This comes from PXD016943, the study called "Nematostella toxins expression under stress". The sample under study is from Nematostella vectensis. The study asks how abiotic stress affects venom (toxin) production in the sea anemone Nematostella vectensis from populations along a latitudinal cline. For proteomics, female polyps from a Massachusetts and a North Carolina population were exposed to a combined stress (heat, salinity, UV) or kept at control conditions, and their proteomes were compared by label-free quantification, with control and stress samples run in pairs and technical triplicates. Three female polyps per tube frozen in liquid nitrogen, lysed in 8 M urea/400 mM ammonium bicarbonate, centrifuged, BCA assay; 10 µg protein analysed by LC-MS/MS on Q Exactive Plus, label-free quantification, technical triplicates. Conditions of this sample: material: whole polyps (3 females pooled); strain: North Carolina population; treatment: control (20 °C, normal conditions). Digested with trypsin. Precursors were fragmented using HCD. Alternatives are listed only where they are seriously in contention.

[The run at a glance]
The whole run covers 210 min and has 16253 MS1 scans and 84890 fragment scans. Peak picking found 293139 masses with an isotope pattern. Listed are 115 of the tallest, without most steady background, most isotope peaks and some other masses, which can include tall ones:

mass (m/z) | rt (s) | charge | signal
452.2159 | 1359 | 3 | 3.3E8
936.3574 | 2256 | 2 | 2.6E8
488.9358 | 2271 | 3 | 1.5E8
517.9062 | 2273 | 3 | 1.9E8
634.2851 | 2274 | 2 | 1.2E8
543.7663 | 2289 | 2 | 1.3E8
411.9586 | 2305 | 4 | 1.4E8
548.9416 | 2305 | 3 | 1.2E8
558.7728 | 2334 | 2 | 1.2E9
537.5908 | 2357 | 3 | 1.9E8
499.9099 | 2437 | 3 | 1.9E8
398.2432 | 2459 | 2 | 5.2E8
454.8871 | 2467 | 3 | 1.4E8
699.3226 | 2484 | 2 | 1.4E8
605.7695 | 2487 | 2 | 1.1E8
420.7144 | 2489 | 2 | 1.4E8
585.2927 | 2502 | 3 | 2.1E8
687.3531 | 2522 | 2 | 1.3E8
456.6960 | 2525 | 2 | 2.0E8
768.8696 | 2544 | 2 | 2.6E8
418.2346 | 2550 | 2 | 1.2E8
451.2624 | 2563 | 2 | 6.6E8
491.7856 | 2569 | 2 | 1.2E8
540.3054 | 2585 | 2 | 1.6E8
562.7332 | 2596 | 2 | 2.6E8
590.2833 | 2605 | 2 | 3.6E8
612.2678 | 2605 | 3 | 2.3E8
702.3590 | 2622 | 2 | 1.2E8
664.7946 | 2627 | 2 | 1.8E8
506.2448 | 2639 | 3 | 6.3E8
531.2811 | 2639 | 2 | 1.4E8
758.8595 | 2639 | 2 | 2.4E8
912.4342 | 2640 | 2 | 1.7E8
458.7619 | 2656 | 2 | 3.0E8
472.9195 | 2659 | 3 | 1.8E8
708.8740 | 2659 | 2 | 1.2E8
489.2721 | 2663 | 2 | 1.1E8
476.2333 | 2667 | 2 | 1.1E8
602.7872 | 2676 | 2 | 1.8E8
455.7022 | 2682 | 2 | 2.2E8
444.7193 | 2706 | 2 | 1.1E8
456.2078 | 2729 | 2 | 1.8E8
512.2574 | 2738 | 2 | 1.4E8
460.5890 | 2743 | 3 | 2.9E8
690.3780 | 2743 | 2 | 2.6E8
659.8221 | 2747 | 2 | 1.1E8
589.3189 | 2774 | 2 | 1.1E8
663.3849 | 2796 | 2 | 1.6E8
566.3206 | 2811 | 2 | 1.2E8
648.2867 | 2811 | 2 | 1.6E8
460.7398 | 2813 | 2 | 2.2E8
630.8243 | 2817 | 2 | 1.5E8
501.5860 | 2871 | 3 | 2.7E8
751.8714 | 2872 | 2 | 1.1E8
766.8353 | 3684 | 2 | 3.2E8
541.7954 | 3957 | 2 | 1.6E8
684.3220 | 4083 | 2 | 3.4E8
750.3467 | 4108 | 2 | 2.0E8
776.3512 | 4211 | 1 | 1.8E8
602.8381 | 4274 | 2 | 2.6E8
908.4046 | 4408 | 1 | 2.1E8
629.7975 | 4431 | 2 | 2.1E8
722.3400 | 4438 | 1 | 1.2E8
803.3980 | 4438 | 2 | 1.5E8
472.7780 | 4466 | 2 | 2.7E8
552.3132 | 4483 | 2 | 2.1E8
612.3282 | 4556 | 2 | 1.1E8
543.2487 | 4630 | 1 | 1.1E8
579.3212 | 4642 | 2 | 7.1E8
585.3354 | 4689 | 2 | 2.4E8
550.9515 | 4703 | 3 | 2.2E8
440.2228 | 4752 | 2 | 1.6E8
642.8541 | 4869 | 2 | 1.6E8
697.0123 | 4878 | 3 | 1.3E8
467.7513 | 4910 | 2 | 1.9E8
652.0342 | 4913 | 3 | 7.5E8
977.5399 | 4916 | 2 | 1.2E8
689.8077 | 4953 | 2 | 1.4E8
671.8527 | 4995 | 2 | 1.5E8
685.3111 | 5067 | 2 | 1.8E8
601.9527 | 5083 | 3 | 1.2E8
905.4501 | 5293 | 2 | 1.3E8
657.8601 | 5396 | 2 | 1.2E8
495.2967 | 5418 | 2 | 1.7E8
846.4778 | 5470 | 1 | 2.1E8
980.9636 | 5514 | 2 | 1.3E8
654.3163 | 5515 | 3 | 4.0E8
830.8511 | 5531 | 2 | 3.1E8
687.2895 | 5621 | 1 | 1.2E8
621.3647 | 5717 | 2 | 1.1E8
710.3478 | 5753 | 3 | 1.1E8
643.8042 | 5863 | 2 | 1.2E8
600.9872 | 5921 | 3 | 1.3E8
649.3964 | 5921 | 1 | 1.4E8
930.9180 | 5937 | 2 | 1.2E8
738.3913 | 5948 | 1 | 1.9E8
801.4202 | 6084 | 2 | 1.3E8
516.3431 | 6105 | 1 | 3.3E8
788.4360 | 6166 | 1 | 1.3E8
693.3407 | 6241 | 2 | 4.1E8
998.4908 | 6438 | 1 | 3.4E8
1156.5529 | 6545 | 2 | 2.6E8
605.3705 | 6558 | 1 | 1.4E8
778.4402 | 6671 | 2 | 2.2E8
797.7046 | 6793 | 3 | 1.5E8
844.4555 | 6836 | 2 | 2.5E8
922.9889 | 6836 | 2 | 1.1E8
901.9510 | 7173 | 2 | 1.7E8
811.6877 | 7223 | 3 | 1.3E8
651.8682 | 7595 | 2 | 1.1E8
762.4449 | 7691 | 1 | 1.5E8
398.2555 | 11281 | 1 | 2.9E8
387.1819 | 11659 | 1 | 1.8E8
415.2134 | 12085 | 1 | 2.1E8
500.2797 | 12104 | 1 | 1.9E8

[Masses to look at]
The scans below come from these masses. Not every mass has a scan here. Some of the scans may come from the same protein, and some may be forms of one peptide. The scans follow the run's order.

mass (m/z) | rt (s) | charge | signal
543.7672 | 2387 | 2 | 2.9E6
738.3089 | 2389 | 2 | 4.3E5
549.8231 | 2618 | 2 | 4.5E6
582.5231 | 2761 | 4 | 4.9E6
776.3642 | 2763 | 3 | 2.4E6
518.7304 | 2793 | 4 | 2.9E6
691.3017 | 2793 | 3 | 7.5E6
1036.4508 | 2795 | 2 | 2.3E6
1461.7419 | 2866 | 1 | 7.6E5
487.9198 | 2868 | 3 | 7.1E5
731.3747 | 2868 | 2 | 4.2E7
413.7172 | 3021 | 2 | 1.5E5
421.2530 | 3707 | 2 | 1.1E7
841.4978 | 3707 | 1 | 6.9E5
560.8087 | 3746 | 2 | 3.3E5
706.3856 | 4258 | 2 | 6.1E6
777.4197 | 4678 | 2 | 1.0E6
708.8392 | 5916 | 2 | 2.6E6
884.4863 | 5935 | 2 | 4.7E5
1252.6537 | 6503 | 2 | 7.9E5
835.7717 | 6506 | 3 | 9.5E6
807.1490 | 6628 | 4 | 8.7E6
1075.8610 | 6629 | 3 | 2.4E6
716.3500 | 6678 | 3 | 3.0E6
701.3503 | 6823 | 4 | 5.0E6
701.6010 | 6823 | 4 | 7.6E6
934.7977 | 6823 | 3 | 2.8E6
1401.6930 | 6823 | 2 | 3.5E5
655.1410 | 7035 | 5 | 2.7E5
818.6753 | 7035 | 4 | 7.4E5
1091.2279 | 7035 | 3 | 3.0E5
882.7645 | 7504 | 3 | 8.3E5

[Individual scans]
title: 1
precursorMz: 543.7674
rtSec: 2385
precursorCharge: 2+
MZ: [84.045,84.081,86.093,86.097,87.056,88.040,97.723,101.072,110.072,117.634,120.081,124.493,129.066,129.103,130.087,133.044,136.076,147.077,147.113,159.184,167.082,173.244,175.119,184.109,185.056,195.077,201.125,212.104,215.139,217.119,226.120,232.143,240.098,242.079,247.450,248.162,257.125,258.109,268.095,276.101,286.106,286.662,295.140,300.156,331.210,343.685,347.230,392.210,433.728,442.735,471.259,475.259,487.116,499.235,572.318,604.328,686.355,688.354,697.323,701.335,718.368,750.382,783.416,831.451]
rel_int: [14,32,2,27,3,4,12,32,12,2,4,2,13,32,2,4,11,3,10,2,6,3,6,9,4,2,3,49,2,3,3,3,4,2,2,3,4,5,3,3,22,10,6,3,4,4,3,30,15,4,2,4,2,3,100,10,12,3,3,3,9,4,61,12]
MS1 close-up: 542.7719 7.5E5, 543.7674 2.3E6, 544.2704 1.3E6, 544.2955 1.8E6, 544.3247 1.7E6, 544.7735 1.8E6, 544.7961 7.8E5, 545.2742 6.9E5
Best candidate: DSTPNPGSVGR
How sure: almost certain
From: Tudor domain-containing protein (NEMVEDRAFT_v1g247841, A7SWQ8)
Ion assignments: {"87.06": "imm. N", "88.04": "a1", "175.12": "y1", "184.11": "int(PN-CO)", "185.06": "b2-H2O", "212.10": "int(PN)", "232.14": "y2", "286.11": "b3-H2O", "286.66": "y6²⁺", "331.21": "y3", "343.69": "y7²⁺", "392.21": "y8²⁺", "433.73": "y9-H2O²⁺", "442.74": "y9²⁺", "475.26": "y5", "572.32": "y6", "686.36": "y7", "783.42": "y8"}

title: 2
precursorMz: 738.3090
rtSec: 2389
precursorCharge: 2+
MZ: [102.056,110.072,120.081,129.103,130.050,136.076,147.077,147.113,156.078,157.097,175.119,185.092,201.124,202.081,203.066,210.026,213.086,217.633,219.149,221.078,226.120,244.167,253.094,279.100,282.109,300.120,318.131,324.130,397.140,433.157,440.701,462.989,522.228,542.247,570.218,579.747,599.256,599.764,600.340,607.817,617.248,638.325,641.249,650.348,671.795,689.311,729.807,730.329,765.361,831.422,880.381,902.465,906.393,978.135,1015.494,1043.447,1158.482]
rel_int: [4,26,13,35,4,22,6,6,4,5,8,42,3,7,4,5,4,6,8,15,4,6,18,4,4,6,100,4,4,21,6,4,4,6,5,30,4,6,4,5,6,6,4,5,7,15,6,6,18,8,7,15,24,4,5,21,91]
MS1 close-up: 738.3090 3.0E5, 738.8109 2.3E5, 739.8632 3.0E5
Best candidate: YDDGDRIAHDPSD
How sure: almost certain
From: Tudor domain-containing protein (NEMVEDRAFT_v1g247841, A7SWQ8)
Ion assignments: {"110.07": "imm. H", "136.08": "imm. Y", "157.10": "int(PS-CO)", "185.09": "int(PS)", "203.07": "y2-H2O", "213.09": "int(DP)", "221.08": "y2", "253.09": "int(HD)", "279.10": "b2", "300.12": "y3-H2O", "318.13": "y3", "324.13": "int(AHD)", "433.16": "y4", "522.23": "b9²⁺", "570.22": "y5", "579.75": "b10²⁺", "599.26": "y11²⁺", "641.25": "y6", "671.80": "b12²⁺", "906.39": "b8", "1043.45": "b9", "1158.48": "b10"}

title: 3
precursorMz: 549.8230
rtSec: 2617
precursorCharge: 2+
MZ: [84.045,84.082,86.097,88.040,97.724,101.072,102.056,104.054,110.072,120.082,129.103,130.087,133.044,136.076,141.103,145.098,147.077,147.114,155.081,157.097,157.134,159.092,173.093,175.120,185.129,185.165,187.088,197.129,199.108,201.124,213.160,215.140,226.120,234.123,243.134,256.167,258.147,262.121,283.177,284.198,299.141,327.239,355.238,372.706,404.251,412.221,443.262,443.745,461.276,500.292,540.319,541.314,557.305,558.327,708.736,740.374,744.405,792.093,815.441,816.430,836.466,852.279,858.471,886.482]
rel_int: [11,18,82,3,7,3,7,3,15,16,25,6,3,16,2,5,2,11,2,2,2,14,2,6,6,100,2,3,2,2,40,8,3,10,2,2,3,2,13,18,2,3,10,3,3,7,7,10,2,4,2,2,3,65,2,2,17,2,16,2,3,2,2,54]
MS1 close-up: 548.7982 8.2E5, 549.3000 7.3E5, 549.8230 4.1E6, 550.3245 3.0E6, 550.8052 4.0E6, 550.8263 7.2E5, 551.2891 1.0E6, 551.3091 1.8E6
Best candidate: VIAAWPGKEK
How sure: almost certain
From: Tudor domain-containing protein (NEMVEDRAFT_v1g247841, A7SWQ8)
Ion assignments: {"84.05": "imm. E-H2O", "84.08": "imm. K-NH3", "86.10": "imm. L/I", "102.06": "imm. E", "129.10": "y1-H2O", "130.09": "y1-NH3", "147.11": "y1", "155.08": "int(PG)", "157.13": "int(IA-CO)", "159.09": "imm. W", "185.13": "int(IA)", "185.17": "a2", "213.16": "b2", "256.17": "int(IAA)", "258.15": "y2-H2O", "283.18": "int(PGK)", "284.20": "b3", "327.24": "a4", "355.24": "b4", "372.71": "y6²⁺", "404.25": "y3", "412.22": "int(PGKE)", "443.26": "y4-H2O", "443.75": "y8²⁺", "461.28": "y4", "500.29": "y9²⁺", "540.32": "y5-H2O", "541.31": "b5", "558.33": "y5", "744.41": "y6", "815.44": "y7", "886.48": "y8"}

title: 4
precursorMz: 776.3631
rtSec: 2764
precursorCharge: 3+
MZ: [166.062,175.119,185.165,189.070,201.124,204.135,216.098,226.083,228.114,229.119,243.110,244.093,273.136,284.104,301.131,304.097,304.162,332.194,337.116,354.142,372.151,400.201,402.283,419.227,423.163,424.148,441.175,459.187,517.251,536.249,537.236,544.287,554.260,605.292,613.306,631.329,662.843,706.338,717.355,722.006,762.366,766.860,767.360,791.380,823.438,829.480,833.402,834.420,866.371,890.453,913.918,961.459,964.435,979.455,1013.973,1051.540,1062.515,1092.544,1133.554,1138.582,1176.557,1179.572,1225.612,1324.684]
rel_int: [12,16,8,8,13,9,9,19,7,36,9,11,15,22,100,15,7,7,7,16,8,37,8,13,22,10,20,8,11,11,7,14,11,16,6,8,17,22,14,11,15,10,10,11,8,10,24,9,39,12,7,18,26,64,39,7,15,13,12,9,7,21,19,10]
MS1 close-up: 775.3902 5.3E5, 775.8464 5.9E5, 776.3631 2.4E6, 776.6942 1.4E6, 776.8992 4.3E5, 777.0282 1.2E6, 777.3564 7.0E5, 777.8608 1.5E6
Best candidate: YHVTYDDGDKGWVNC(cam)DKVR
How sure: almost certain
From: Tudor domain-containing protein (NEMVEDRAFT_v1g247841, A7SWQ8)
Ion assignments: {"175.12": "y1", "273.14": "a2", "301.13": "b2", "400.20": "b3", "402.28": "y3", "631.33": "y10²⁺", "717.36": "y12²⁺", "722.01": "y18³⁺", "791.38": "y6", "890.45": "y7", "913.92": "y15²⁺", "964.44": "y16²⁺", "1013.97": "y17²⁺", "1133.55": "y9"}

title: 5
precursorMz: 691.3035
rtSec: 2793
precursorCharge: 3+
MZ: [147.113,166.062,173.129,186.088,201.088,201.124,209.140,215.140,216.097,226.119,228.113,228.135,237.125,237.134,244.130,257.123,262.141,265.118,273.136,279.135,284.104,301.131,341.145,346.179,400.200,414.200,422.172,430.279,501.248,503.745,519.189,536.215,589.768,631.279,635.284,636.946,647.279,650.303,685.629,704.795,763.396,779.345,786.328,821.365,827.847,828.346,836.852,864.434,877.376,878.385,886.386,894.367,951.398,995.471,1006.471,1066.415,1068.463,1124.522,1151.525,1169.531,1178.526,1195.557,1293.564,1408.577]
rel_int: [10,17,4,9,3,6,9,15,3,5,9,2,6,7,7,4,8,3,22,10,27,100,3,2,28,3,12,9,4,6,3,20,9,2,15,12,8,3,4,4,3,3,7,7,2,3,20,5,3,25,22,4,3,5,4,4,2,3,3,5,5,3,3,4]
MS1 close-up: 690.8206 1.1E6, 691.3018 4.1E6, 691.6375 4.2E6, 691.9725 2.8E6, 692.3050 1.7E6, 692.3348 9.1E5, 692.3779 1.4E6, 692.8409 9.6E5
Relative to scan 4, the neutral mass is about 255.18 Da lighter. Shared peaks include that scan's b2 and b3. Shifted by that mass, divided by the ion's charge: that scan's y6 to 536.22 (y4 here), y7 to 635.28 (y5 here), y9 to 878.39 (y7 here), y10²⁺ to 503.75 (y8²⁺ here), y12²⁺ to 589.77 (y10²⁺ here).
Best candidate: YHVTYDDGDKGWVNC(cam)DK
How sure: almost certain
From: Tudor domain-containing protein (NEMVEDRAFT_v1g247841, A7SWQ8)
Ion assignments: {"147.11": "y1", "173.13": "int(VT-CO)", "201.12": "int(VT)", "209.14": "int(HV-CO)", "237.13": "int(TY-CO)", "237.13": "int(HV)", "244.13": "y2-H2O", "262.14": "y2", "265.12": "int(TY)", "273.14": "a2", "301.13": "b2", "400.20": "b3", "422.17": "y3", "501.25": "b4", "503.75": "y8²⁺", "519.19": "y4-NH3", "536.22": "y4", "589.77": "y10²⁺", "635.28": "y5", "636.95": "y16³⁺", "647.28": "y11²⁺", "685.63": "parent-NH3³⁺", "704.80": "y12²⁺", "779.35": "b6", "786.33": "y13²⁺", "821.37": "y6", "827.85": "y14-H2O²⁺", "828.35": "y14-NH3²⁺", "836.85": "y14²⁺", "877.38": "y15-H2O²⁺", "878.39": "y7", "886.39": "y15²⁺", "894.37": "b7", "1066.42": "b9", "1178.53": "y10", "1293.56": "y11", "1408.58": "y12"}

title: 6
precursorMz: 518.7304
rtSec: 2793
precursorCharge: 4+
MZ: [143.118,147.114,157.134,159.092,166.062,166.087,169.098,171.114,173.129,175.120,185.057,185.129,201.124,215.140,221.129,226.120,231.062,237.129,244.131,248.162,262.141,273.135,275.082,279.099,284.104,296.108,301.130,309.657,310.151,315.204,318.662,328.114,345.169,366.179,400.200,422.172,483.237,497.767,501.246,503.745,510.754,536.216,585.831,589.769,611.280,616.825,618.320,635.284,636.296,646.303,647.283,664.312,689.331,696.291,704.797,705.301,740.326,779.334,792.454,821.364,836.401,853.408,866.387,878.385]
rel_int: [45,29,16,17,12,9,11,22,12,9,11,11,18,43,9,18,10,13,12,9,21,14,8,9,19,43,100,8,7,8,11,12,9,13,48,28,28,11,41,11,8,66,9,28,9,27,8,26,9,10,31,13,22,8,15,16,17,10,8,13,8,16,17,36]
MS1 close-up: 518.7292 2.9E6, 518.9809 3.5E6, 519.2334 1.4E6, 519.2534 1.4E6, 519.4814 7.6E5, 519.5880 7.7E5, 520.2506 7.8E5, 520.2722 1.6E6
The same neutral mass as scan 5, in a different charge state and at about the same time. Recurring here: that scan's y4, y5, y6, y7, y8²⁺, y10²⁺, y11²⁺ and y12²⁺.
Best candidate: YHVTYDDGDKGWVNC(cam)DK
How sure: almost certain
From: Tudor domain-containing protein (NEMVEDRAFT_v1g247841, A7SWQ8)
Ion assignments: {"147.11": "y1", "159.09": "imm. W", "173.13": "int(VT-CO)", "201.12": "int(VT)", "231.06": "int(DD)", "244.13": "y2-H2O", "262.14": "y2", "273.14": "a2", "275.08": "int(NC(cam))", "279.10": "int(YD)", "301.13": "b2", "400.20": "b3", "422.17": "y3", "483.24": "b4-H2O", "501.25": "b4", "503.75": "y8²⁺", "536.22": "y4", "589.77": "y10²⁺", "635.28": "y5", "646.30": "b5-H2O", "647.28": "y11²⁺", "664.31": "b5", "704.80": "y12²⁺", "705.30": "y12²⁺ 13C", "779.33": "b6", "821.36": "y6", "878.39": "y7"}

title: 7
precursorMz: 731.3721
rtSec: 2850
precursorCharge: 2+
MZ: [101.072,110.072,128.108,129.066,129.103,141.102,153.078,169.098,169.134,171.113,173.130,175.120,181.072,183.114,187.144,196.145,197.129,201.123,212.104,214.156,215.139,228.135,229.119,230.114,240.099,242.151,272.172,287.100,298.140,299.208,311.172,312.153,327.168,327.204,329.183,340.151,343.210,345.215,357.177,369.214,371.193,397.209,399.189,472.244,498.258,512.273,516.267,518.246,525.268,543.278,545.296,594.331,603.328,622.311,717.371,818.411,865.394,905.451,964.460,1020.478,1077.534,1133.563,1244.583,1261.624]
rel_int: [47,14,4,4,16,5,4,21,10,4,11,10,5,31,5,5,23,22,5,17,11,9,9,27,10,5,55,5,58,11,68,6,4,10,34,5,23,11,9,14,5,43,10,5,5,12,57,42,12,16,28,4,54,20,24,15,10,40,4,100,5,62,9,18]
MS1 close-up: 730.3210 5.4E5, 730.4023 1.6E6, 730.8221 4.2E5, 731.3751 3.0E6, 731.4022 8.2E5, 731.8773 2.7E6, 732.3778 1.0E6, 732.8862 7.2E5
Best candidate: VTQIDSTNPYAPR
How sure: almost certain
From: Tudor domain-containing protein (NEMVEDRAFT_v1g247841, A7SWQ8)
Ion assignments: {"101.07": "imm. Q", "141.10": "int(AP-CO)", "169.10": "int(AP)", "173.13": "a2", "175.12": "y1", "183.11": "b2-H2O", "201.12": "b2", "212.10": "int(NP)", "214.16": "int(QI-CO)", "229.12": "int(ID)", "230.11": "int(TQ)", "242.15": "int(QI)", "272.17": "y2", "311.17": "b3-H2O", "312.15": "b3-NH3", "329.18": "b3", "343.21": "y3", "357.18": "int(QID)", "603.33": "y5", "622.31": "y11-H2O²⁺", "717.37": "y6", "818.41": "y7", "905.45": "y8", "1020.48": "y9", "1133.56": "y10", "1261.62": "y11"}

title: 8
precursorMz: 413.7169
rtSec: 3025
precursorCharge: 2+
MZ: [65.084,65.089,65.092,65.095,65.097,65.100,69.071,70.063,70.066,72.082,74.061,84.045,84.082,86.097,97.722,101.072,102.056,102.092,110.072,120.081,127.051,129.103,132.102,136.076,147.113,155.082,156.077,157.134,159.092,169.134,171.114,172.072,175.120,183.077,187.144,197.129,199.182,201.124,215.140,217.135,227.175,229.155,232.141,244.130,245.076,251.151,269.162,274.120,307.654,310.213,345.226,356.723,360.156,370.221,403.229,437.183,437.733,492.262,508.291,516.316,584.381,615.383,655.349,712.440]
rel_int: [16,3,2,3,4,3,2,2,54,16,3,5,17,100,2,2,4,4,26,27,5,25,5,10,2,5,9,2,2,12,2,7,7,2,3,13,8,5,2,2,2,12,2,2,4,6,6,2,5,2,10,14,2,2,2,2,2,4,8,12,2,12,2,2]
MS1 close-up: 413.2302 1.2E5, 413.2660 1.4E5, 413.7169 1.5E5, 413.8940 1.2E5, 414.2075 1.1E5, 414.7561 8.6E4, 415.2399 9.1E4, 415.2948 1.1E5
Best candidate: GNFYLGR
How sure: highly likely
From: Tudor domain-containing protein (NEMVEDRAFT_v1g247841, A7SWQ8)
Ion assignments: {"86.10": "imm. L/I", "120.08": "imm. F", "136.08": "imm. Y", "172.07": "b2", "175.12": "y1", "232.14": "y2", "345.23": "y3", "508.29": "y4"}

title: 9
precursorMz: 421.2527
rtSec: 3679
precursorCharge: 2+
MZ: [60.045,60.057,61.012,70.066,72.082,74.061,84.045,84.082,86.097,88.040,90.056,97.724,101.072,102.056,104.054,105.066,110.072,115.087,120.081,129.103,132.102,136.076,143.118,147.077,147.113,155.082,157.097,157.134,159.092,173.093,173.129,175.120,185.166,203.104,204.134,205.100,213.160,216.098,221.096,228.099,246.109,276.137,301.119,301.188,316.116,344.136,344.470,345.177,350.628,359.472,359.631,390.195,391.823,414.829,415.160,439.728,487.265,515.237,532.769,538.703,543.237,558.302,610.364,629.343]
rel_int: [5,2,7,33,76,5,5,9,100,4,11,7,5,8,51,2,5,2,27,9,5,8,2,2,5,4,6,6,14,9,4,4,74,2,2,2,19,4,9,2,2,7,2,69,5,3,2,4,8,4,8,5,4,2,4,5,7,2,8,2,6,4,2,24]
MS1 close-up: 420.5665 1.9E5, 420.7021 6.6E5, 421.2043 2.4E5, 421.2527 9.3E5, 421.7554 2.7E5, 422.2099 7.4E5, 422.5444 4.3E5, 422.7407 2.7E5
Relative to scan 3, this peptide measures about 257.14 Da lighter. The peaks in common include that scan's b2 and y1. Moved by the same mass: scan 3's y4 to 204.13 (y2 here), y5 to 301.19 (y3 here), y6 to 487.27 (y4 here), y7 to 558.30 (y5 here), y8 to 629.34 (y6 here).
Best candidate: VIAAWPGK
How sure: almost certain
From: Tudor domain-containing protein (NEMVEDRAFT_v1g247841, A7SWQ8)
Ion assignments: {"70.07": "imm. P", "72.08": "imm. V", "84.08": "imm. K-NH3", "86.10": "imm. L/I", "129.10": "y1-H2O", "147.11": "y1", "155.08": "int(PG)", "159.09": "imm. W", "185.17": "a2", "204.13": "y2", "213.16": "b2", "301.19": "y3", "487.27": "y4", "558.30": "y5", "629.34": "y6"}

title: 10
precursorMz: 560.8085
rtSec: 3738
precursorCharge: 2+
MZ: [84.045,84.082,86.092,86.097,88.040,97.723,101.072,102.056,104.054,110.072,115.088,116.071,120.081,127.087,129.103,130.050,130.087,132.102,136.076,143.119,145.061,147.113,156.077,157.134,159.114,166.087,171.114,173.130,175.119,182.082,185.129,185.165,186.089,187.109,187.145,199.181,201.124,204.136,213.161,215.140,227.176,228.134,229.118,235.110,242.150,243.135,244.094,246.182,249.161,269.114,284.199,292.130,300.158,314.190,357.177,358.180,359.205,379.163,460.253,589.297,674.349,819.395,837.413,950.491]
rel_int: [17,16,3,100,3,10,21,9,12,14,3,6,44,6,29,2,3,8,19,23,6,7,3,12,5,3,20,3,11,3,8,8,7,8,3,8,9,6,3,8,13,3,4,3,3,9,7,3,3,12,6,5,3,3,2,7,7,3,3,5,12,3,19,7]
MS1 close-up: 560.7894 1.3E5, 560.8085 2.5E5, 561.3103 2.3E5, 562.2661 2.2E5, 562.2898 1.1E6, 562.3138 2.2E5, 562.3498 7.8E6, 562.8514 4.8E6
Best candidate: AVIYDVTPSR
How sure: almost certain
From: Tudor domain-containing protein (NEMVEDRAFT_v1g247841, A7SWQ8)
Ion assignments: {"86.10": "imm. L/I", "88.04": "imm. D", "136.08": "imm. Y", "143.12": "a2", "171.11": "b2", "175.12": "y1", "284.20": "b3", "359.21": "y3", "460.25": "y4", "674.35": "y6", "819.40": "y7-H2O", "837.41": "y7", "950.49": "y8"}

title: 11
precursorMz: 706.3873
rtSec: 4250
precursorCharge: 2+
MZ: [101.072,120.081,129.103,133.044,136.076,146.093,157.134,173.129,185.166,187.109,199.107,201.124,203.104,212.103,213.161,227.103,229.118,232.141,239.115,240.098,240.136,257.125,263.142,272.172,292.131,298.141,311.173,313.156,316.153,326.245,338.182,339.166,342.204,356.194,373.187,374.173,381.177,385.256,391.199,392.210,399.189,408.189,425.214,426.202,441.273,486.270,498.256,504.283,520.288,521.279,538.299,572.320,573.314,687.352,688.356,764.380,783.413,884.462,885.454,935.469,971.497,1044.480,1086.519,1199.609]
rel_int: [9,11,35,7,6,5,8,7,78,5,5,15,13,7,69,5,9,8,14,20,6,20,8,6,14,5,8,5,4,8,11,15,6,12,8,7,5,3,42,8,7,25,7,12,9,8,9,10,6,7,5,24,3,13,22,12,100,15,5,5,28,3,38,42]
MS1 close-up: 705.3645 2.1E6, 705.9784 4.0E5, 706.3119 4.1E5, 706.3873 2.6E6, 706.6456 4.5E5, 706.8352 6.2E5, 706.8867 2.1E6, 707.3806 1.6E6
Relative to scan 1, this peptide measures about 325.24 Da heavier. Recurring here: scan 1's y2, y6, y8 and y8²⁺.
Best candidate: VILDSTPNPGSVGR
How sure: almost certain
From: Tudor domain-containing protein (NEMVEDRAFT_v1g247841, A7SWQ8)
Ion assignments: {"185.17": "a2", "187.11": "int(SV)", "199.11": "int(TP)", "201.12": "int(LD-CO)", "212.10": "int(PN)", "213.16": "b2", "229.12": "int(LD)", "232.14": "y2", "298.14": "int(LDS-H2O)", "316.15": "int(LDS)", "326.25": "b3", "342.20": "int(ILD)", "392.21": "y8²⁺", "441.27": "b4", "572.32": "y6", "783.41": "y8", "884.46": "y9", "971.50": "y10", "1086.52": "y11", "1199.61": "y12"}

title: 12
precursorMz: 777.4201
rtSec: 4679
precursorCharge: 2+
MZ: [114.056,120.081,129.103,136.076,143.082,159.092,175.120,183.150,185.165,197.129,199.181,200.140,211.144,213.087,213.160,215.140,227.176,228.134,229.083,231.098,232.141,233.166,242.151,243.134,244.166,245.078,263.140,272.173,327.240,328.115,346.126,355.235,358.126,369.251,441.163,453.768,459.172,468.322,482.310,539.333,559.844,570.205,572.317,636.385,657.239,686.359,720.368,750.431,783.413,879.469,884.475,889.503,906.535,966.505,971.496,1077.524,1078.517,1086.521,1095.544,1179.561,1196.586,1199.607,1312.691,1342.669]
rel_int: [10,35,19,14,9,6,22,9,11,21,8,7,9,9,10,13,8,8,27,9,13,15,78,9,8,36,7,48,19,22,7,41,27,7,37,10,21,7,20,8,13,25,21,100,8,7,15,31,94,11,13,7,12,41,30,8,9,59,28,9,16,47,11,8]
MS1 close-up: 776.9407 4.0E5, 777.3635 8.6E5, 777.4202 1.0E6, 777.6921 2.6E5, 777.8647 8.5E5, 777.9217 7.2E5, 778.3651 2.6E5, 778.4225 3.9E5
Against scan 11, this peptide measures about 142.07 Da heavier. Recurring here: that scan's y2, y6, y8, y10, y11 and y12. Shifted by that mass: scan 11's b2 to 355.24 (b4 here), b3 to 468.32 (b5 here).
Best candidate: AAVILDSTPNPGSVGR
How sure: almost certain
From: Tudor domain-containing protein (NEMVEDRAFT_v1g247841, A7SWQ8)
Ion assignments: {"143.08": "b2", "175.12": "y1", "232.14": "y2", "242.15": "b3", "327.24": "a4", "355.24": "b4", "468.32": "b5", "572.32": "y6", "686.36": "y7", "783.41": "y8", "971.50": "y10", "1086.52": "y11", "1199.61": "y12", "1312.69": "y13"}

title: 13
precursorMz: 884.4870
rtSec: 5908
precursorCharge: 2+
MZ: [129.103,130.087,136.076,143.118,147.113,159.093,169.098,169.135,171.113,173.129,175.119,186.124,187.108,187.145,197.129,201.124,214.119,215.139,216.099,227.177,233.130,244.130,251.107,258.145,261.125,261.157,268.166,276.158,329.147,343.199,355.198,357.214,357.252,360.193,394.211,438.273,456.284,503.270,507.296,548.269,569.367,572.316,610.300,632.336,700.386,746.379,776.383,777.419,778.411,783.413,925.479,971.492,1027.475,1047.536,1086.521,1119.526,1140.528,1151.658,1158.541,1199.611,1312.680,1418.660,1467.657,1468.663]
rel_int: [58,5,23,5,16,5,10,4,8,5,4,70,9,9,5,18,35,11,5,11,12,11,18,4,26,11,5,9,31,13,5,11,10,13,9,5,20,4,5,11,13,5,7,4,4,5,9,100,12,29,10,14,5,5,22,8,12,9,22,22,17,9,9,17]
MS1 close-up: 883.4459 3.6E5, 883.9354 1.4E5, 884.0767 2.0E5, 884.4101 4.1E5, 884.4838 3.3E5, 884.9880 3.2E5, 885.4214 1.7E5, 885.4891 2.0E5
Compared with scan 12, this peptide measures about 214.13 Da heavier. Recurring here: scan 12's y1, y6, y8, y10, y11, y12 and y13. Shifted by that mass: that scan's b2 to 357.21 (b4 here), b3 to 456.28 (b5 here), b4 to 569.37 (b6 here).
Best candidate: ITAAVILDSTPNPGSVGR
How sure: almost certain
From: Tudor domain-containing protein (NEMVEDRAFT_v1g247841, A7SWQ8)
Ion assignments: {"175.12": "y1", "187.15": "a2", "197.13": "b2-H2O", "215.14": "b2", "244.13": "int(TAA)", "268.17": "b3-H2O", "343.20": "int(TAAV)", "357.21": "b4", "438.27": "b5-H2O", "456.28": "b5", "569.37": "b6", "572.32": "y6", "777.42": "y16²⁺", "783.41": "y8", "971.49": "y10", "1086.52": "y11", "1199.61": "y12", "1312.68": "y13"}

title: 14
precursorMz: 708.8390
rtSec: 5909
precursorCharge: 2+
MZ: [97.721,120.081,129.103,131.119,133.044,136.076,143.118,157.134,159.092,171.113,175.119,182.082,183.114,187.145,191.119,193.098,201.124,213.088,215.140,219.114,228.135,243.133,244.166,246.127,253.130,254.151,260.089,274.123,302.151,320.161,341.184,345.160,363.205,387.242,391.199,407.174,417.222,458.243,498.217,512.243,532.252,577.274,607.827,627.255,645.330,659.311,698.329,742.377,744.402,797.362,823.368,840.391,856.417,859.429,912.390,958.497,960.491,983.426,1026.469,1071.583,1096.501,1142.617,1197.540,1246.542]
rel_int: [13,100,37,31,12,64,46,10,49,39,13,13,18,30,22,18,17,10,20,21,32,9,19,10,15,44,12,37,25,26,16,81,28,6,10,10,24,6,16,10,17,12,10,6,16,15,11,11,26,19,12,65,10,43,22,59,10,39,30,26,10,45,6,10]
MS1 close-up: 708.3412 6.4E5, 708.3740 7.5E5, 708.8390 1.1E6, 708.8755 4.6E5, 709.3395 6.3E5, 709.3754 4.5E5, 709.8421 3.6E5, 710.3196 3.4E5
Best candidate: AVGYWPDKGNFY
How sure: more likely than not
From: Tudor domain-containing protein (NEMVEDRAFT_v1g247841, A7SWQ8), if the peptide is right
Ion assignments: {"120.08": "imm. F", "136.08": "imm. Y", "143.12": "a2", "159.09": "imm. W", "171.11": "b2", "182.08": "y1", "228.14": "b3", "320.16": "int(VGY)", "341.18": "int(PDK)", "363.21": "a4", "391.20": "b4", "407.17": "int(GYW)", "577.27": "b5", "823.37": "y7-NH3", "840.39": "y7", "1026.47": "y8"}

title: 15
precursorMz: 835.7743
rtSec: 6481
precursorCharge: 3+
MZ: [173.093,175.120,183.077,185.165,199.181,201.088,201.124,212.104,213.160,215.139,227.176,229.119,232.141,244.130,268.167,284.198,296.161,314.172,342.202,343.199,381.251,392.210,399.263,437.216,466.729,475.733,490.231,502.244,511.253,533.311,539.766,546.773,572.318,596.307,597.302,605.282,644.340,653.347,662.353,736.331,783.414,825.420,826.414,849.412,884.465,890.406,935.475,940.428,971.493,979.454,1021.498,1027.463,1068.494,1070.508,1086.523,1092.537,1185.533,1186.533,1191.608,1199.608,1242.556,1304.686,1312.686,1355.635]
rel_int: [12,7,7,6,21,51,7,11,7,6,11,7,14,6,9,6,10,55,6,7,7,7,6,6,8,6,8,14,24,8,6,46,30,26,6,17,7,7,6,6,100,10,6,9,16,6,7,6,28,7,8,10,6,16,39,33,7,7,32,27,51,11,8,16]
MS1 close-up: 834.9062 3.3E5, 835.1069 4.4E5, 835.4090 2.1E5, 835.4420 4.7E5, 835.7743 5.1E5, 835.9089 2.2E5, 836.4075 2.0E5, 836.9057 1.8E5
Best candidate: IAHDPSDITAAVILDSTPNPGSVGR via the M+2 peak
How sure: almost certain
From: Tudor domain-containing protein (NEMVEDRAFT_v1g247841, A7SWQ8)
Ion assignments: {"173.09": "int(TA)", "175.12": "y1", "185.17": "int(VI-CO)", "199.18": "int(IL-CO)", "201.12": "int(DI-CO)", "212.10": "int(PN)", "213.16": "int(VI)", "215.14": "int(IT)", "227.18": "int(IL)", "229.12": "int(DI)", "232.14": "y2", "244.13": "int(TAA)", "284.20": "int(AVI)", "342.20": "int(ILD)", "343.20": "int(TAAV)", "392.21": "y8²⁺", "437.22": "b4", "466.73": "b9-H2O²⁺", "475.73": "b9²⁺", "502.24": "b10-H2O²⁺", "511.25": "b10²⁺", "546.77": "b11²⁺", "572.32": "y6", "596.31": "b12²⁺", "736.33": "b7", "783.41": "y8", "849.41": "b8", "884.47": "y9", "971.49": "y10", "1021.50": "b10", "1086.52": "y11", "1092.54": "b11", "1191.61": "b12", "1199.61": "y12", "1304.69": "b13", "1312.69": "y13"}

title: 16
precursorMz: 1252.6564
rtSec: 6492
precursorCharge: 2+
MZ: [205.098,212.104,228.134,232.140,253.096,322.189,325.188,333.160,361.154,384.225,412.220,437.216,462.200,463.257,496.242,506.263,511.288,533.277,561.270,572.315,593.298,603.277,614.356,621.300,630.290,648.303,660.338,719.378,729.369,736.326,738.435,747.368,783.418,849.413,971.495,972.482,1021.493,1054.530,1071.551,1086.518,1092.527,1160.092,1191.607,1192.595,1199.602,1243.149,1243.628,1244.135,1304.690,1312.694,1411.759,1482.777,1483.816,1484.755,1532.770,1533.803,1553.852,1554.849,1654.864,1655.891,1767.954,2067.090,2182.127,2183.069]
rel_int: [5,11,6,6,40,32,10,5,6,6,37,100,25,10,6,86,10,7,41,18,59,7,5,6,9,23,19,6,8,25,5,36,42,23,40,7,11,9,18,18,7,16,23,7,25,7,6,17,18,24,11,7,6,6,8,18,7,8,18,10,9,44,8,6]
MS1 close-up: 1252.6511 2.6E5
Best candidate: IAHDPSDITAAVILDSTPNPGSVGR via the M+1 peak
How sure: almost certain
From: Tudor domain-containing protein (NEMVEDRAFT_v1g247841, A7SWQ8)
Ion assignments: {"212.10": "int(PN)", "232.14": "y2", "253.10": "int(HD)", "322.19": "b3", "437.22": "b4", "572.32": "y6", "603.28": "b6-H2O", "621.30": "b6", "736.33": "b7", "783.42": "y8", "849.41": "b8", "971.50": "y10", "1021.49": "b10", "1086.52": "y11", "1092.53": "b11", "1160.09": "y23²⁺", "1191.61": "b12", "1199.60": "y12", "1243.15": "parent-H2O²⁺", "1243.63": "parent-NH3²⁺", "1244.14": "parent-NH3²⁺ 13C", "1304.69": "b13", "1312.69": "y13", "1411.76": "y14", "1482.78": "y15", "1532.77": "b15", "1553.85": "y16", "1554.85": "y16 13C", "1654.86": "y17", "1767.95": "y18", "2067.09": "y21", "2182.13": "y22"}

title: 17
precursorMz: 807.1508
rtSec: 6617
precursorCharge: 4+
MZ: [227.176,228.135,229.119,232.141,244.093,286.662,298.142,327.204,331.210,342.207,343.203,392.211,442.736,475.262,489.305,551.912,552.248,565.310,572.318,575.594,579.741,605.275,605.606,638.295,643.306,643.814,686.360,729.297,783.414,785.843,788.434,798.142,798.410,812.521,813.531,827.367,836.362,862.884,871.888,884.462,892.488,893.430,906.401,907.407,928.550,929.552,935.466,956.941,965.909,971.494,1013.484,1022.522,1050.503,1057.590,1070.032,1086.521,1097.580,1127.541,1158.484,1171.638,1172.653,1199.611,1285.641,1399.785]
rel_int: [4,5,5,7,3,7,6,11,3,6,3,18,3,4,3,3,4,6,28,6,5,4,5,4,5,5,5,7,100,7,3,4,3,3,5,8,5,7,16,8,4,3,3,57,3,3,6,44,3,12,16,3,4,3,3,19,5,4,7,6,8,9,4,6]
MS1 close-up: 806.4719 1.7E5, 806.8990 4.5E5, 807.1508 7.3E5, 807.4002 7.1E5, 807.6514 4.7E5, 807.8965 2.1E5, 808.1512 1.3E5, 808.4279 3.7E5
Best candidate: YDDGDRIAHDPSDITAAVILDSTPNPGSVGR via the M+1 peak
How sure: almost certain
From: Tudor domain-containing protein (NEMVEDRAFT_v1g247841, A7SWQ8)
Ion assignments: {"227.18": "int(IL)", "229.12": "int(DI)", "232.14": "y2", "286.66": "y6²⁺", "331.21": "y3", "392.21": "y8²⁺", "442.74": "y9²⁺", "475.26": "y5", "572.32": "y6", "579.74": "b10²⁺", "605.28": "b17³⁺", "605.61": "b17³⁺ 13C", "638.30": "b18³⁺", "686.36": "y7", "729.30": "b13²⁺", "783.41": "y8", "785.84": "b14²⁺", "827.37": "b15-H2O²⁺", "836.36": "b15²⁺", "862.88": "b16-H2O²⁺", "871.89": "b16²⁺", "884.46": "y9", "906.40": "b8", "907.41": "b17²⁺", "956.94": "b18²⁺", "971.49": "y10", "1013.48": "b19²⁺", "1070.03": "b20²⁺", "1086.52": "y11", "1127.54": "b21²⁺", "1158.48": "b10", "1199.61": "y12"}

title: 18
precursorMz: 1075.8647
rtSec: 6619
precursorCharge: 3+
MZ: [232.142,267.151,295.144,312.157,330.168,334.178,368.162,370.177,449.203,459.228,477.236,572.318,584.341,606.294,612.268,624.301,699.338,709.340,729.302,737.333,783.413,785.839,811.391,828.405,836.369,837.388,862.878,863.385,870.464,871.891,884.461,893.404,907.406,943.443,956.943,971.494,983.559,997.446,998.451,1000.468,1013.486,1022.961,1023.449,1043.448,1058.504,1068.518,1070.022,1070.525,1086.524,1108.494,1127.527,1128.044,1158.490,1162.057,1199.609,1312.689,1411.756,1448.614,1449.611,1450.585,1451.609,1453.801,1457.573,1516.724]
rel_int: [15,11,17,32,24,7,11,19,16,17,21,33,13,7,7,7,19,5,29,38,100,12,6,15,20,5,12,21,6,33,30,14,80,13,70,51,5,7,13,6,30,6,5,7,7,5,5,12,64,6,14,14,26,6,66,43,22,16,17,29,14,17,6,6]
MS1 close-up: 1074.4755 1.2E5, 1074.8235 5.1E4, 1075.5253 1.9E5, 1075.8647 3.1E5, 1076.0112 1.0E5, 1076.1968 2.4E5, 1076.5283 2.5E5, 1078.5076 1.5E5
Best candidate: YDDGDRIAHDPSDITAAVILDSTPNPGSVGR via the M+1 peak
How sure: almost certain
From: Tudor domain-containing protein (NEMVEDRAFT_v1g247841, A7SWQ8)
Ion assignments: {"232.14": "y2", "312.16": "int(DIT-H2O)", "330.17": "int(DIT)", "572.32": "y6", "729.30": "b13²⁺", "783.41": "y8", "785.84": "b14²⁺", "836.37": "b15²⁺", "862.88": "b16-H2O²⁺", "863.39": "b16-NH3²⁺", "871.89": "b16²⁺", "884.46": "y9", "907.41": "b17²⁺", "956.94": "b18²⁺", "971.49": "y10", "1013.49": "b19²⁺", "1043.45": "b9", "1068.52": "y11-H2O", "1070.02": "b20²⁺", "1070.53": "b20²⁺ 13C", "1086.52": "y11", "1127.53": "b21²⁺", "1158.49": "b10", "1162.06": "b22-H2O²⁺", "1199.61": "y12", "1312.69": "y13", "1411.76": "y14", "1516.72": "b30-H2O²⁺"}

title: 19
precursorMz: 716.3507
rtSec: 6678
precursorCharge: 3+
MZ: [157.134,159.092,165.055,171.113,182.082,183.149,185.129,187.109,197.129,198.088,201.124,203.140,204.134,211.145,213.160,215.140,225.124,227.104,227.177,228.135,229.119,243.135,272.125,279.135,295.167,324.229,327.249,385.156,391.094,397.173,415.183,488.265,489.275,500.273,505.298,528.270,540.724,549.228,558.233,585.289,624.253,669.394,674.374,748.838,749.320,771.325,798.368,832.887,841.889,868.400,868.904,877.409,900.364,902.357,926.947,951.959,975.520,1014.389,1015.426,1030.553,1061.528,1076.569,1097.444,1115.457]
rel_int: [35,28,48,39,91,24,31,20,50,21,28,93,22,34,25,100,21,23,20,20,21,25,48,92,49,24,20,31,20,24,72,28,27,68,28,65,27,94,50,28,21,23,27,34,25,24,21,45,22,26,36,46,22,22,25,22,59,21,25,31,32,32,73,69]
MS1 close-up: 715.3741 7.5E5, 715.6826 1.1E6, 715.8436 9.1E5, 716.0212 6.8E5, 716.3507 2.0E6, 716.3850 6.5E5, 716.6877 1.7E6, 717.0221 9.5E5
Best candidate: FDDGDKIQHDPLDVSAVIY
How sure: highly likely
From: Tudor domain-containing protein (NEMVEDRAFT_v1g247841, A7SWQ8)
Ion assignments: {"182.08": "y1", "295.17": "y2", "748.84": "b13²⁺", "798.37": "b14²⁺", "832.89": "b15-H2O²⁺", "841.89": "b15²⁺", "868.40": "b16-H2O²⁺", "868.90": "b16-NH3²⁺", "877.41": "b16²⁺", "926.95": "b17²⁺"}

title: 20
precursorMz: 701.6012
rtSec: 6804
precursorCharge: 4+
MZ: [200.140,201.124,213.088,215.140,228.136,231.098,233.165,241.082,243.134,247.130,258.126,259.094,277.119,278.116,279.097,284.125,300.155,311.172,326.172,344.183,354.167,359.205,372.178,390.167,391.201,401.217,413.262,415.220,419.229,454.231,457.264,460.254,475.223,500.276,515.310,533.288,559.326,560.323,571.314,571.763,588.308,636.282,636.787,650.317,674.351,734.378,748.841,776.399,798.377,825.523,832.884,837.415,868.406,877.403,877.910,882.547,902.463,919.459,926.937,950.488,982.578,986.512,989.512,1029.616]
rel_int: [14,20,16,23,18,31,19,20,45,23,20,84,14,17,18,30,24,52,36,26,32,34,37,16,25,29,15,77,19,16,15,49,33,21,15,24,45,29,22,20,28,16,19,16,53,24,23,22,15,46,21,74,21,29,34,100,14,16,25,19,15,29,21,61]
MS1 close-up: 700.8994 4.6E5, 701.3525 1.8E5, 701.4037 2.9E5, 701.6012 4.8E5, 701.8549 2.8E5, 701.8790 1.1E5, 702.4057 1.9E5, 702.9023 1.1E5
Best candidate: FDDGDKIQHDPLDVSAVIYDVTPSR via the M+1 peak
How sure: highly likely
From: Tudor domain-containing protein (NEMVEDRAFT_v1g247841, A7SWQ8)
Ion assignments: {"326.17": "int(DPL)", "359.21": "y3", "415.22": "int(LDVS)", "460.25": "y4", "559.33": "y5", "674.35": "y6", "748.84": "b13²⁺", "798.38": "b14²⁺", "832.88": "b15-H2O²⁺", "837.42": "y7", "868.41": "b16-H2O²⁺", "877.40": "b16²⁺", "877.91": "b16²⁺ 13C", "926.94": "b17²⁺", "950.49": "y8"}

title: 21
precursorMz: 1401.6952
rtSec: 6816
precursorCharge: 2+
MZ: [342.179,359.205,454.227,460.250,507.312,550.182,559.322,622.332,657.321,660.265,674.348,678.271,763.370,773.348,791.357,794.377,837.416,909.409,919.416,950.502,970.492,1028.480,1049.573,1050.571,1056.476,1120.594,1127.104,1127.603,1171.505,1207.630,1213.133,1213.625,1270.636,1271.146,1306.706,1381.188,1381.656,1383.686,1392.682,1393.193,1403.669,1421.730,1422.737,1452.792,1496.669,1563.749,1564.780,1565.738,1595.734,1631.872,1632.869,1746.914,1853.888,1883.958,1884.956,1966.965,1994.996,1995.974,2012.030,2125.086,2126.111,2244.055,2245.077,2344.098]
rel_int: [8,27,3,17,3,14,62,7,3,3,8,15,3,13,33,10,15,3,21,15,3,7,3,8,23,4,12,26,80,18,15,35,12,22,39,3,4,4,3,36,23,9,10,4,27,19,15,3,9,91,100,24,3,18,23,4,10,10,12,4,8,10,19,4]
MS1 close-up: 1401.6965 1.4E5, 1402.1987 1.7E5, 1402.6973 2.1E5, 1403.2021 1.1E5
Against scan 10, this peptide measures about 1681.77 Da heavier. The peaks in common include scan 10's y3, y4, y6, y7 and y8.
Best candidate: FDDGDKIQHDPLDVSAVIYDVTPSR
How sure: almost certain
From: Tudor domain-containing protein (NEMVEDRAFT_v1g247841, A7SWQ8)
Ion assignments: {"342.18": "y3-NH3", "359.21": "y3", "460.25": "y4", "550.18": "b5", "559.32": "y5", "657.32": "y6-NH3", "660.27": "b6-H2O", "674.35": "y6", "678.27": "b6", "763.37": "a7", "773.35": "b7-H2O", "791.36": "b7", "837.42": "y7", "919.42": "b8", "950.50": "y8", "1028.48": "a9", "1049.57": "y9", "1056.48": "b9", "1120.59": "y10", "1127.10": "y20²⁺", "1127.60": "y20²⁺ 13C", "1171.51": "b10", "1207.63": "y11", "1213.13": "y22²⁺", "1213.63": "y22²⁺ 13C", "1270.64": "y23²⁺", "1271.15": "y23²⁺ 13C", "1306.71": "y12", "1381.66": "b12", "1392.68": "parent-H2O²⁺", "1393.19": "parent-NH3²⁺", "1421.73": "y13", "1422.74": "y13 13C", "1496.67": "b13", "1595.73": "b14", "1631.87": "y15", "1632.87": "y15 13C", "1746.91": "y16", "1883.96": "y17", "1884.96": "y17 13C", "1995.00": "y18-NH3", "2012.03": "y18", "2125.09": "y19", "2244.06": "b20", "2245.08": "b20 13C"}

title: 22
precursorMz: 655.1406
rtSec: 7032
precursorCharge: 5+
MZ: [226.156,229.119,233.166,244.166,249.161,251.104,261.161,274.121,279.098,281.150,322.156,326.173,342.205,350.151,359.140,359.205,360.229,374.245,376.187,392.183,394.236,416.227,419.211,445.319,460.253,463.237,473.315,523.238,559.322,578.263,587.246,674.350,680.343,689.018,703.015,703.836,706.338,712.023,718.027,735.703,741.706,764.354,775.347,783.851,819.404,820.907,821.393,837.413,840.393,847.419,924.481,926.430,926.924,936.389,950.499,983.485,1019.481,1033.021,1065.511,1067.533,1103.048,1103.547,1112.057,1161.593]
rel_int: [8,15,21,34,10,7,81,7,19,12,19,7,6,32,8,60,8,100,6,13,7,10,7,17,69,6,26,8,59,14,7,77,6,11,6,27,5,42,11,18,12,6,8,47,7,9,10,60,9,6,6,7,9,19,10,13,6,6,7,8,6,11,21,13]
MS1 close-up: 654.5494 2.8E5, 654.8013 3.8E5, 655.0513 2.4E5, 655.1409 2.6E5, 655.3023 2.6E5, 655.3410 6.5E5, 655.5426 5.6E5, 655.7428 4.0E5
Relative to scan 21, the neutral mass is about 469.29 Da heavier. The peaks in common include that scan's y3, y4, y5, y6, y7 and y8. Shifted by that mass: that scan's b5 to 1019.48 (b9 here).
Best candidate: IDIKFDDGDKIQHDPLDVSAVIYDVTPSR
How sure: almost certain
From: Tudor domain-containing protein (NEMVEDRAFT_v1g247841, A7SWQ8)
Ion assignments: {"229.12": "b2", "251.10": "int(YD-CO)", "279.10": "int(YD)", "326.17": "int(DPL)", "342.21": "b3", "359.21": "y3", "392.18": "int(IYD)", "419.21": "y7²⁺", "460.25": "y4", "559.32": "y5", "674.35": "y6", "689.02": "b18³⁺", "718.03": "b19³⁺", "741.71": "b20³⁺", "819.40": "y7-H2O", "820.91": "b14²⁺", "837.41": "y7", "847.42": "b7", "950.50": "y8", "983.49": "b17²⁺", "1019.48": "b9", "1033.02": "b18²⁺", "1067.53": "b19-H2O²⁺", "1103.05": "b20-H2O²⁺", "1103.55": "b20-NH3²⁺", "1112.06": "b20²⁺", "1161.59": "b21²⁺"}

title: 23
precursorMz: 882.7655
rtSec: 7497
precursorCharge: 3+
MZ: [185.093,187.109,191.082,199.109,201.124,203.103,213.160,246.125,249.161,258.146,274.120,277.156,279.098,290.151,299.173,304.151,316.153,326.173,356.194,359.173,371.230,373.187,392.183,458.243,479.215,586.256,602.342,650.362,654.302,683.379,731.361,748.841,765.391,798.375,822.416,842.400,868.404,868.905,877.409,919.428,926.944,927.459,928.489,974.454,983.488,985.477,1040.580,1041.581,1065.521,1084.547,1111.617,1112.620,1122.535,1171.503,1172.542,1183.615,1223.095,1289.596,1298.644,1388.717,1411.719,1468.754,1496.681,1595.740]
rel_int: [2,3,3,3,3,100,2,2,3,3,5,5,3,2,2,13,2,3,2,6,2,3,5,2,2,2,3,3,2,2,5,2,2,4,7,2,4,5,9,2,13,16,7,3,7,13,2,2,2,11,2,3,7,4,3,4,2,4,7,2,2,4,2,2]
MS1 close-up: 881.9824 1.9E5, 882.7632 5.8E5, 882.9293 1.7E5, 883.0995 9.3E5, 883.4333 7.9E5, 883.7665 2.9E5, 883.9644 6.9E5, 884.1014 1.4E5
Compared with scan 21, the neutral mass is about 156.10 Da lighter. The peaks in common include that scan's b8, b10, b13 and b14. Moved by the same mass: that scan's y3 to 203.10 (y2 here), y4 to 304.15 (y3 here).
Best candidate: FDDGDKIQHDPLDVSAVIYDVTPS
How sure: highly likely
From: Tudor domain-containing protein (NEMVEDRAFT_v1g247841, A7SWQ8)
Ion assignments: {"185.09": "y2-H2O", "187.11": "int(VS)", "199.11": "int(TP)", "201.12": "int(VT)", "203.10": "y2", "213.16": "int(VI)", "249.16": "int(IY-CO)", "258.15": "int(VSA)", "277.16": "int(IY)", "279.10": "int(YD)", "304.15": "y3", "316.15": "int(DVT)", "326.17": "int(DPL)", "371.23": "int(SAVI)", "392.18": "int(IYD)", "479.22": "int(YDVT)", "586.26": "b10²⁺", "748.84": "b13²⁺", "798.38": "b14²⁺", "868.40": "b16-H2O²⁺", "868.91": "b16-H2O²⁺ 13C", "877.41": "b16²⁺", "919.43": "b8", "926.94": "b17²⁺", "983.49": "b18²⁺", "1122.54": "b20²⁺", "1171.50": "b10", "1496.68": "b13", "1595.74": "b14"}

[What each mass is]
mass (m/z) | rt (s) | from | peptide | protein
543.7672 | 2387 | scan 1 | DSTPNPGSVGR | Tudor domain-containing protein (A7SWQ8)
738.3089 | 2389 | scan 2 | YDDGDRIAHDPSD | Tudor domain-containing protein (A7SWQ8)
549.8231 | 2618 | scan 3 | VIAAWPGKEK | Tudor domain-containing protein (A7SWQ8)
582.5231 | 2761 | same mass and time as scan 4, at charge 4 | YHVTYDDGDKGWVNC(cam)DKVR | Tudor domain-containing protein (A7SWQ8)
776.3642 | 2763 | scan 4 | YHVTYDDGDKGWVNC(cam)DKVR | Tudor domain-containing protein (A7SWQ8)
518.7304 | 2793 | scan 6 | YHVTYDDGDKGWVNC(cam)DK | Tudor domain-containing protein (A7SWQ8)
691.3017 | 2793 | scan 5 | YHVTYDDGDKGWVNC(cam)DK | Tudor domain-containing protein (A7SWQ8)
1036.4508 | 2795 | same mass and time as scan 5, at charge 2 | YHVTYDDGDKGWVNC(cam)DK | Tudor domain-containing protein (A7SWQ8)
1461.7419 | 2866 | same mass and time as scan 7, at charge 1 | VTQIDSTNPYAPR | Tudor domain-containing protein (A7SWQ8)
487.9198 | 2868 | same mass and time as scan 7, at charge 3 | VTQIDSTNPYAPR | Tudor domain-containing protein (A7SWQ8)
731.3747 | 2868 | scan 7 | VTQIDSTNPYAPR | Tudor domain-containing protein (A7SWQ8)
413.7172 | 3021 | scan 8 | GNFYLGR | Tudor domain-containing protein (A7SWQ8)
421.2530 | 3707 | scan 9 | VIAAWPGK | Tudor domain-containing protein (A7SWQ8)
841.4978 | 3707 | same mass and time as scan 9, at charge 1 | VIAAWPGK | Tudor domain-containing protein (A7SWQ8)
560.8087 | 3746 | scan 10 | AVIYDVTPSR | Tudor domain-containing protein (A7SWQ8)
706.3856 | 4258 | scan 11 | VILDSTPNPGSVGR | Tudor domain-containing protein (A7SWQ8)
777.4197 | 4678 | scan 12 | AAVILDSTPNPGSVGR | Tudor domain-containing protein (A7SWQ8)
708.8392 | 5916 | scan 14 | AVGYWPDKGNFY (uncertain) | Tudor domain-containing protein (A7SWQ8), if the peptide is right
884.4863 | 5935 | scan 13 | ITAAVILDSTPNPGSVGR | Tudor domain-containing protein (A7SWQ8)
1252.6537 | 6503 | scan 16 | IAHDPSDITAAVILDSTPNPGSVGR via the M+1 peak | Tudor domain-containing protein (A7SWQ8)
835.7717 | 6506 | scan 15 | IAHDPSDITAAVILDSTPNPGSVGR via the M+2 peak | Tudor domain-containing protein (A7SWQ8)
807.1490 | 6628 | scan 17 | YDDGDRIAHDPSDITAAVILDSTPNPGSVGR via the M+1 peak | Tudor domain-containing protein (A7SWQ8)
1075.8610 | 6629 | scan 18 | YDDGDRIAHDPSDITAAVILDSTPNPGSVGR via the M+1 peak | Tudor domain-containing protein (A7SWQ8)
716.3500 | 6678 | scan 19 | FDDGDKIQHDPLDVSAVIY | Tudor domain-containing protein (A7SWQ8)
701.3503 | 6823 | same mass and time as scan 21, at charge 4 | FDDGDKIQHDPLDVSAVIYDVTPSR | Tudor domain-containing protein (A7SWQ8)
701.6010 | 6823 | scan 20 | FDDGDKIQHDPLDVSAVIYDVTPSR via the M+1 peak | Tudor domain-containing protein (A7SWQ8)
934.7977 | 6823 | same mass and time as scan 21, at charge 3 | FDDGDKIQHDPLDVSAVIYDVTPSR | Tudor domain-containing protein (A7SWQ8)
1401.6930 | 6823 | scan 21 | FDDGDKIQHDPLDVSAVIYDVTPSR | Tudor domain-containing protein (A7SWQ8)
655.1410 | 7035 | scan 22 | IDIKFDDGDKIQHDPLDVSAVIYDVTPSR | Tudor domain-containing protein (A7SWQ8)
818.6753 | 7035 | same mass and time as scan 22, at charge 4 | IDIKFDDGDKIQHDPLDVSAVIYDVTPSR | Tudor domain-containing protein (A7SWQ8)
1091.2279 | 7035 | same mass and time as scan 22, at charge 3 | IDIKFDDGDKIQHDPLDVSAVIYDVTPSR | Tudor domain-containing protein (A7SWQ8)
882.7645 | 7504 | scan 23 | FDDGDKIQHDPLDVSAVIYDVTPS | Tudor domain-containing protein (A7SWQ8)

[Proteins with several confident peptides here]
- Scans 1, 2, 3, 4, 5, 6, 7, 8, 9, 10, 11, 12, 13, 15, 16, 17, 18, 19, 20, 21, 22 and 23: 18 peptides of Tudor domain-containing protein (NEMVEDRAFT_v1g247841, A7SWQ8). These scans cover residues 202-230, 247-253, 393-424, 462-492 and 496-505 of its 657 residues. Scan 14 may belong here too.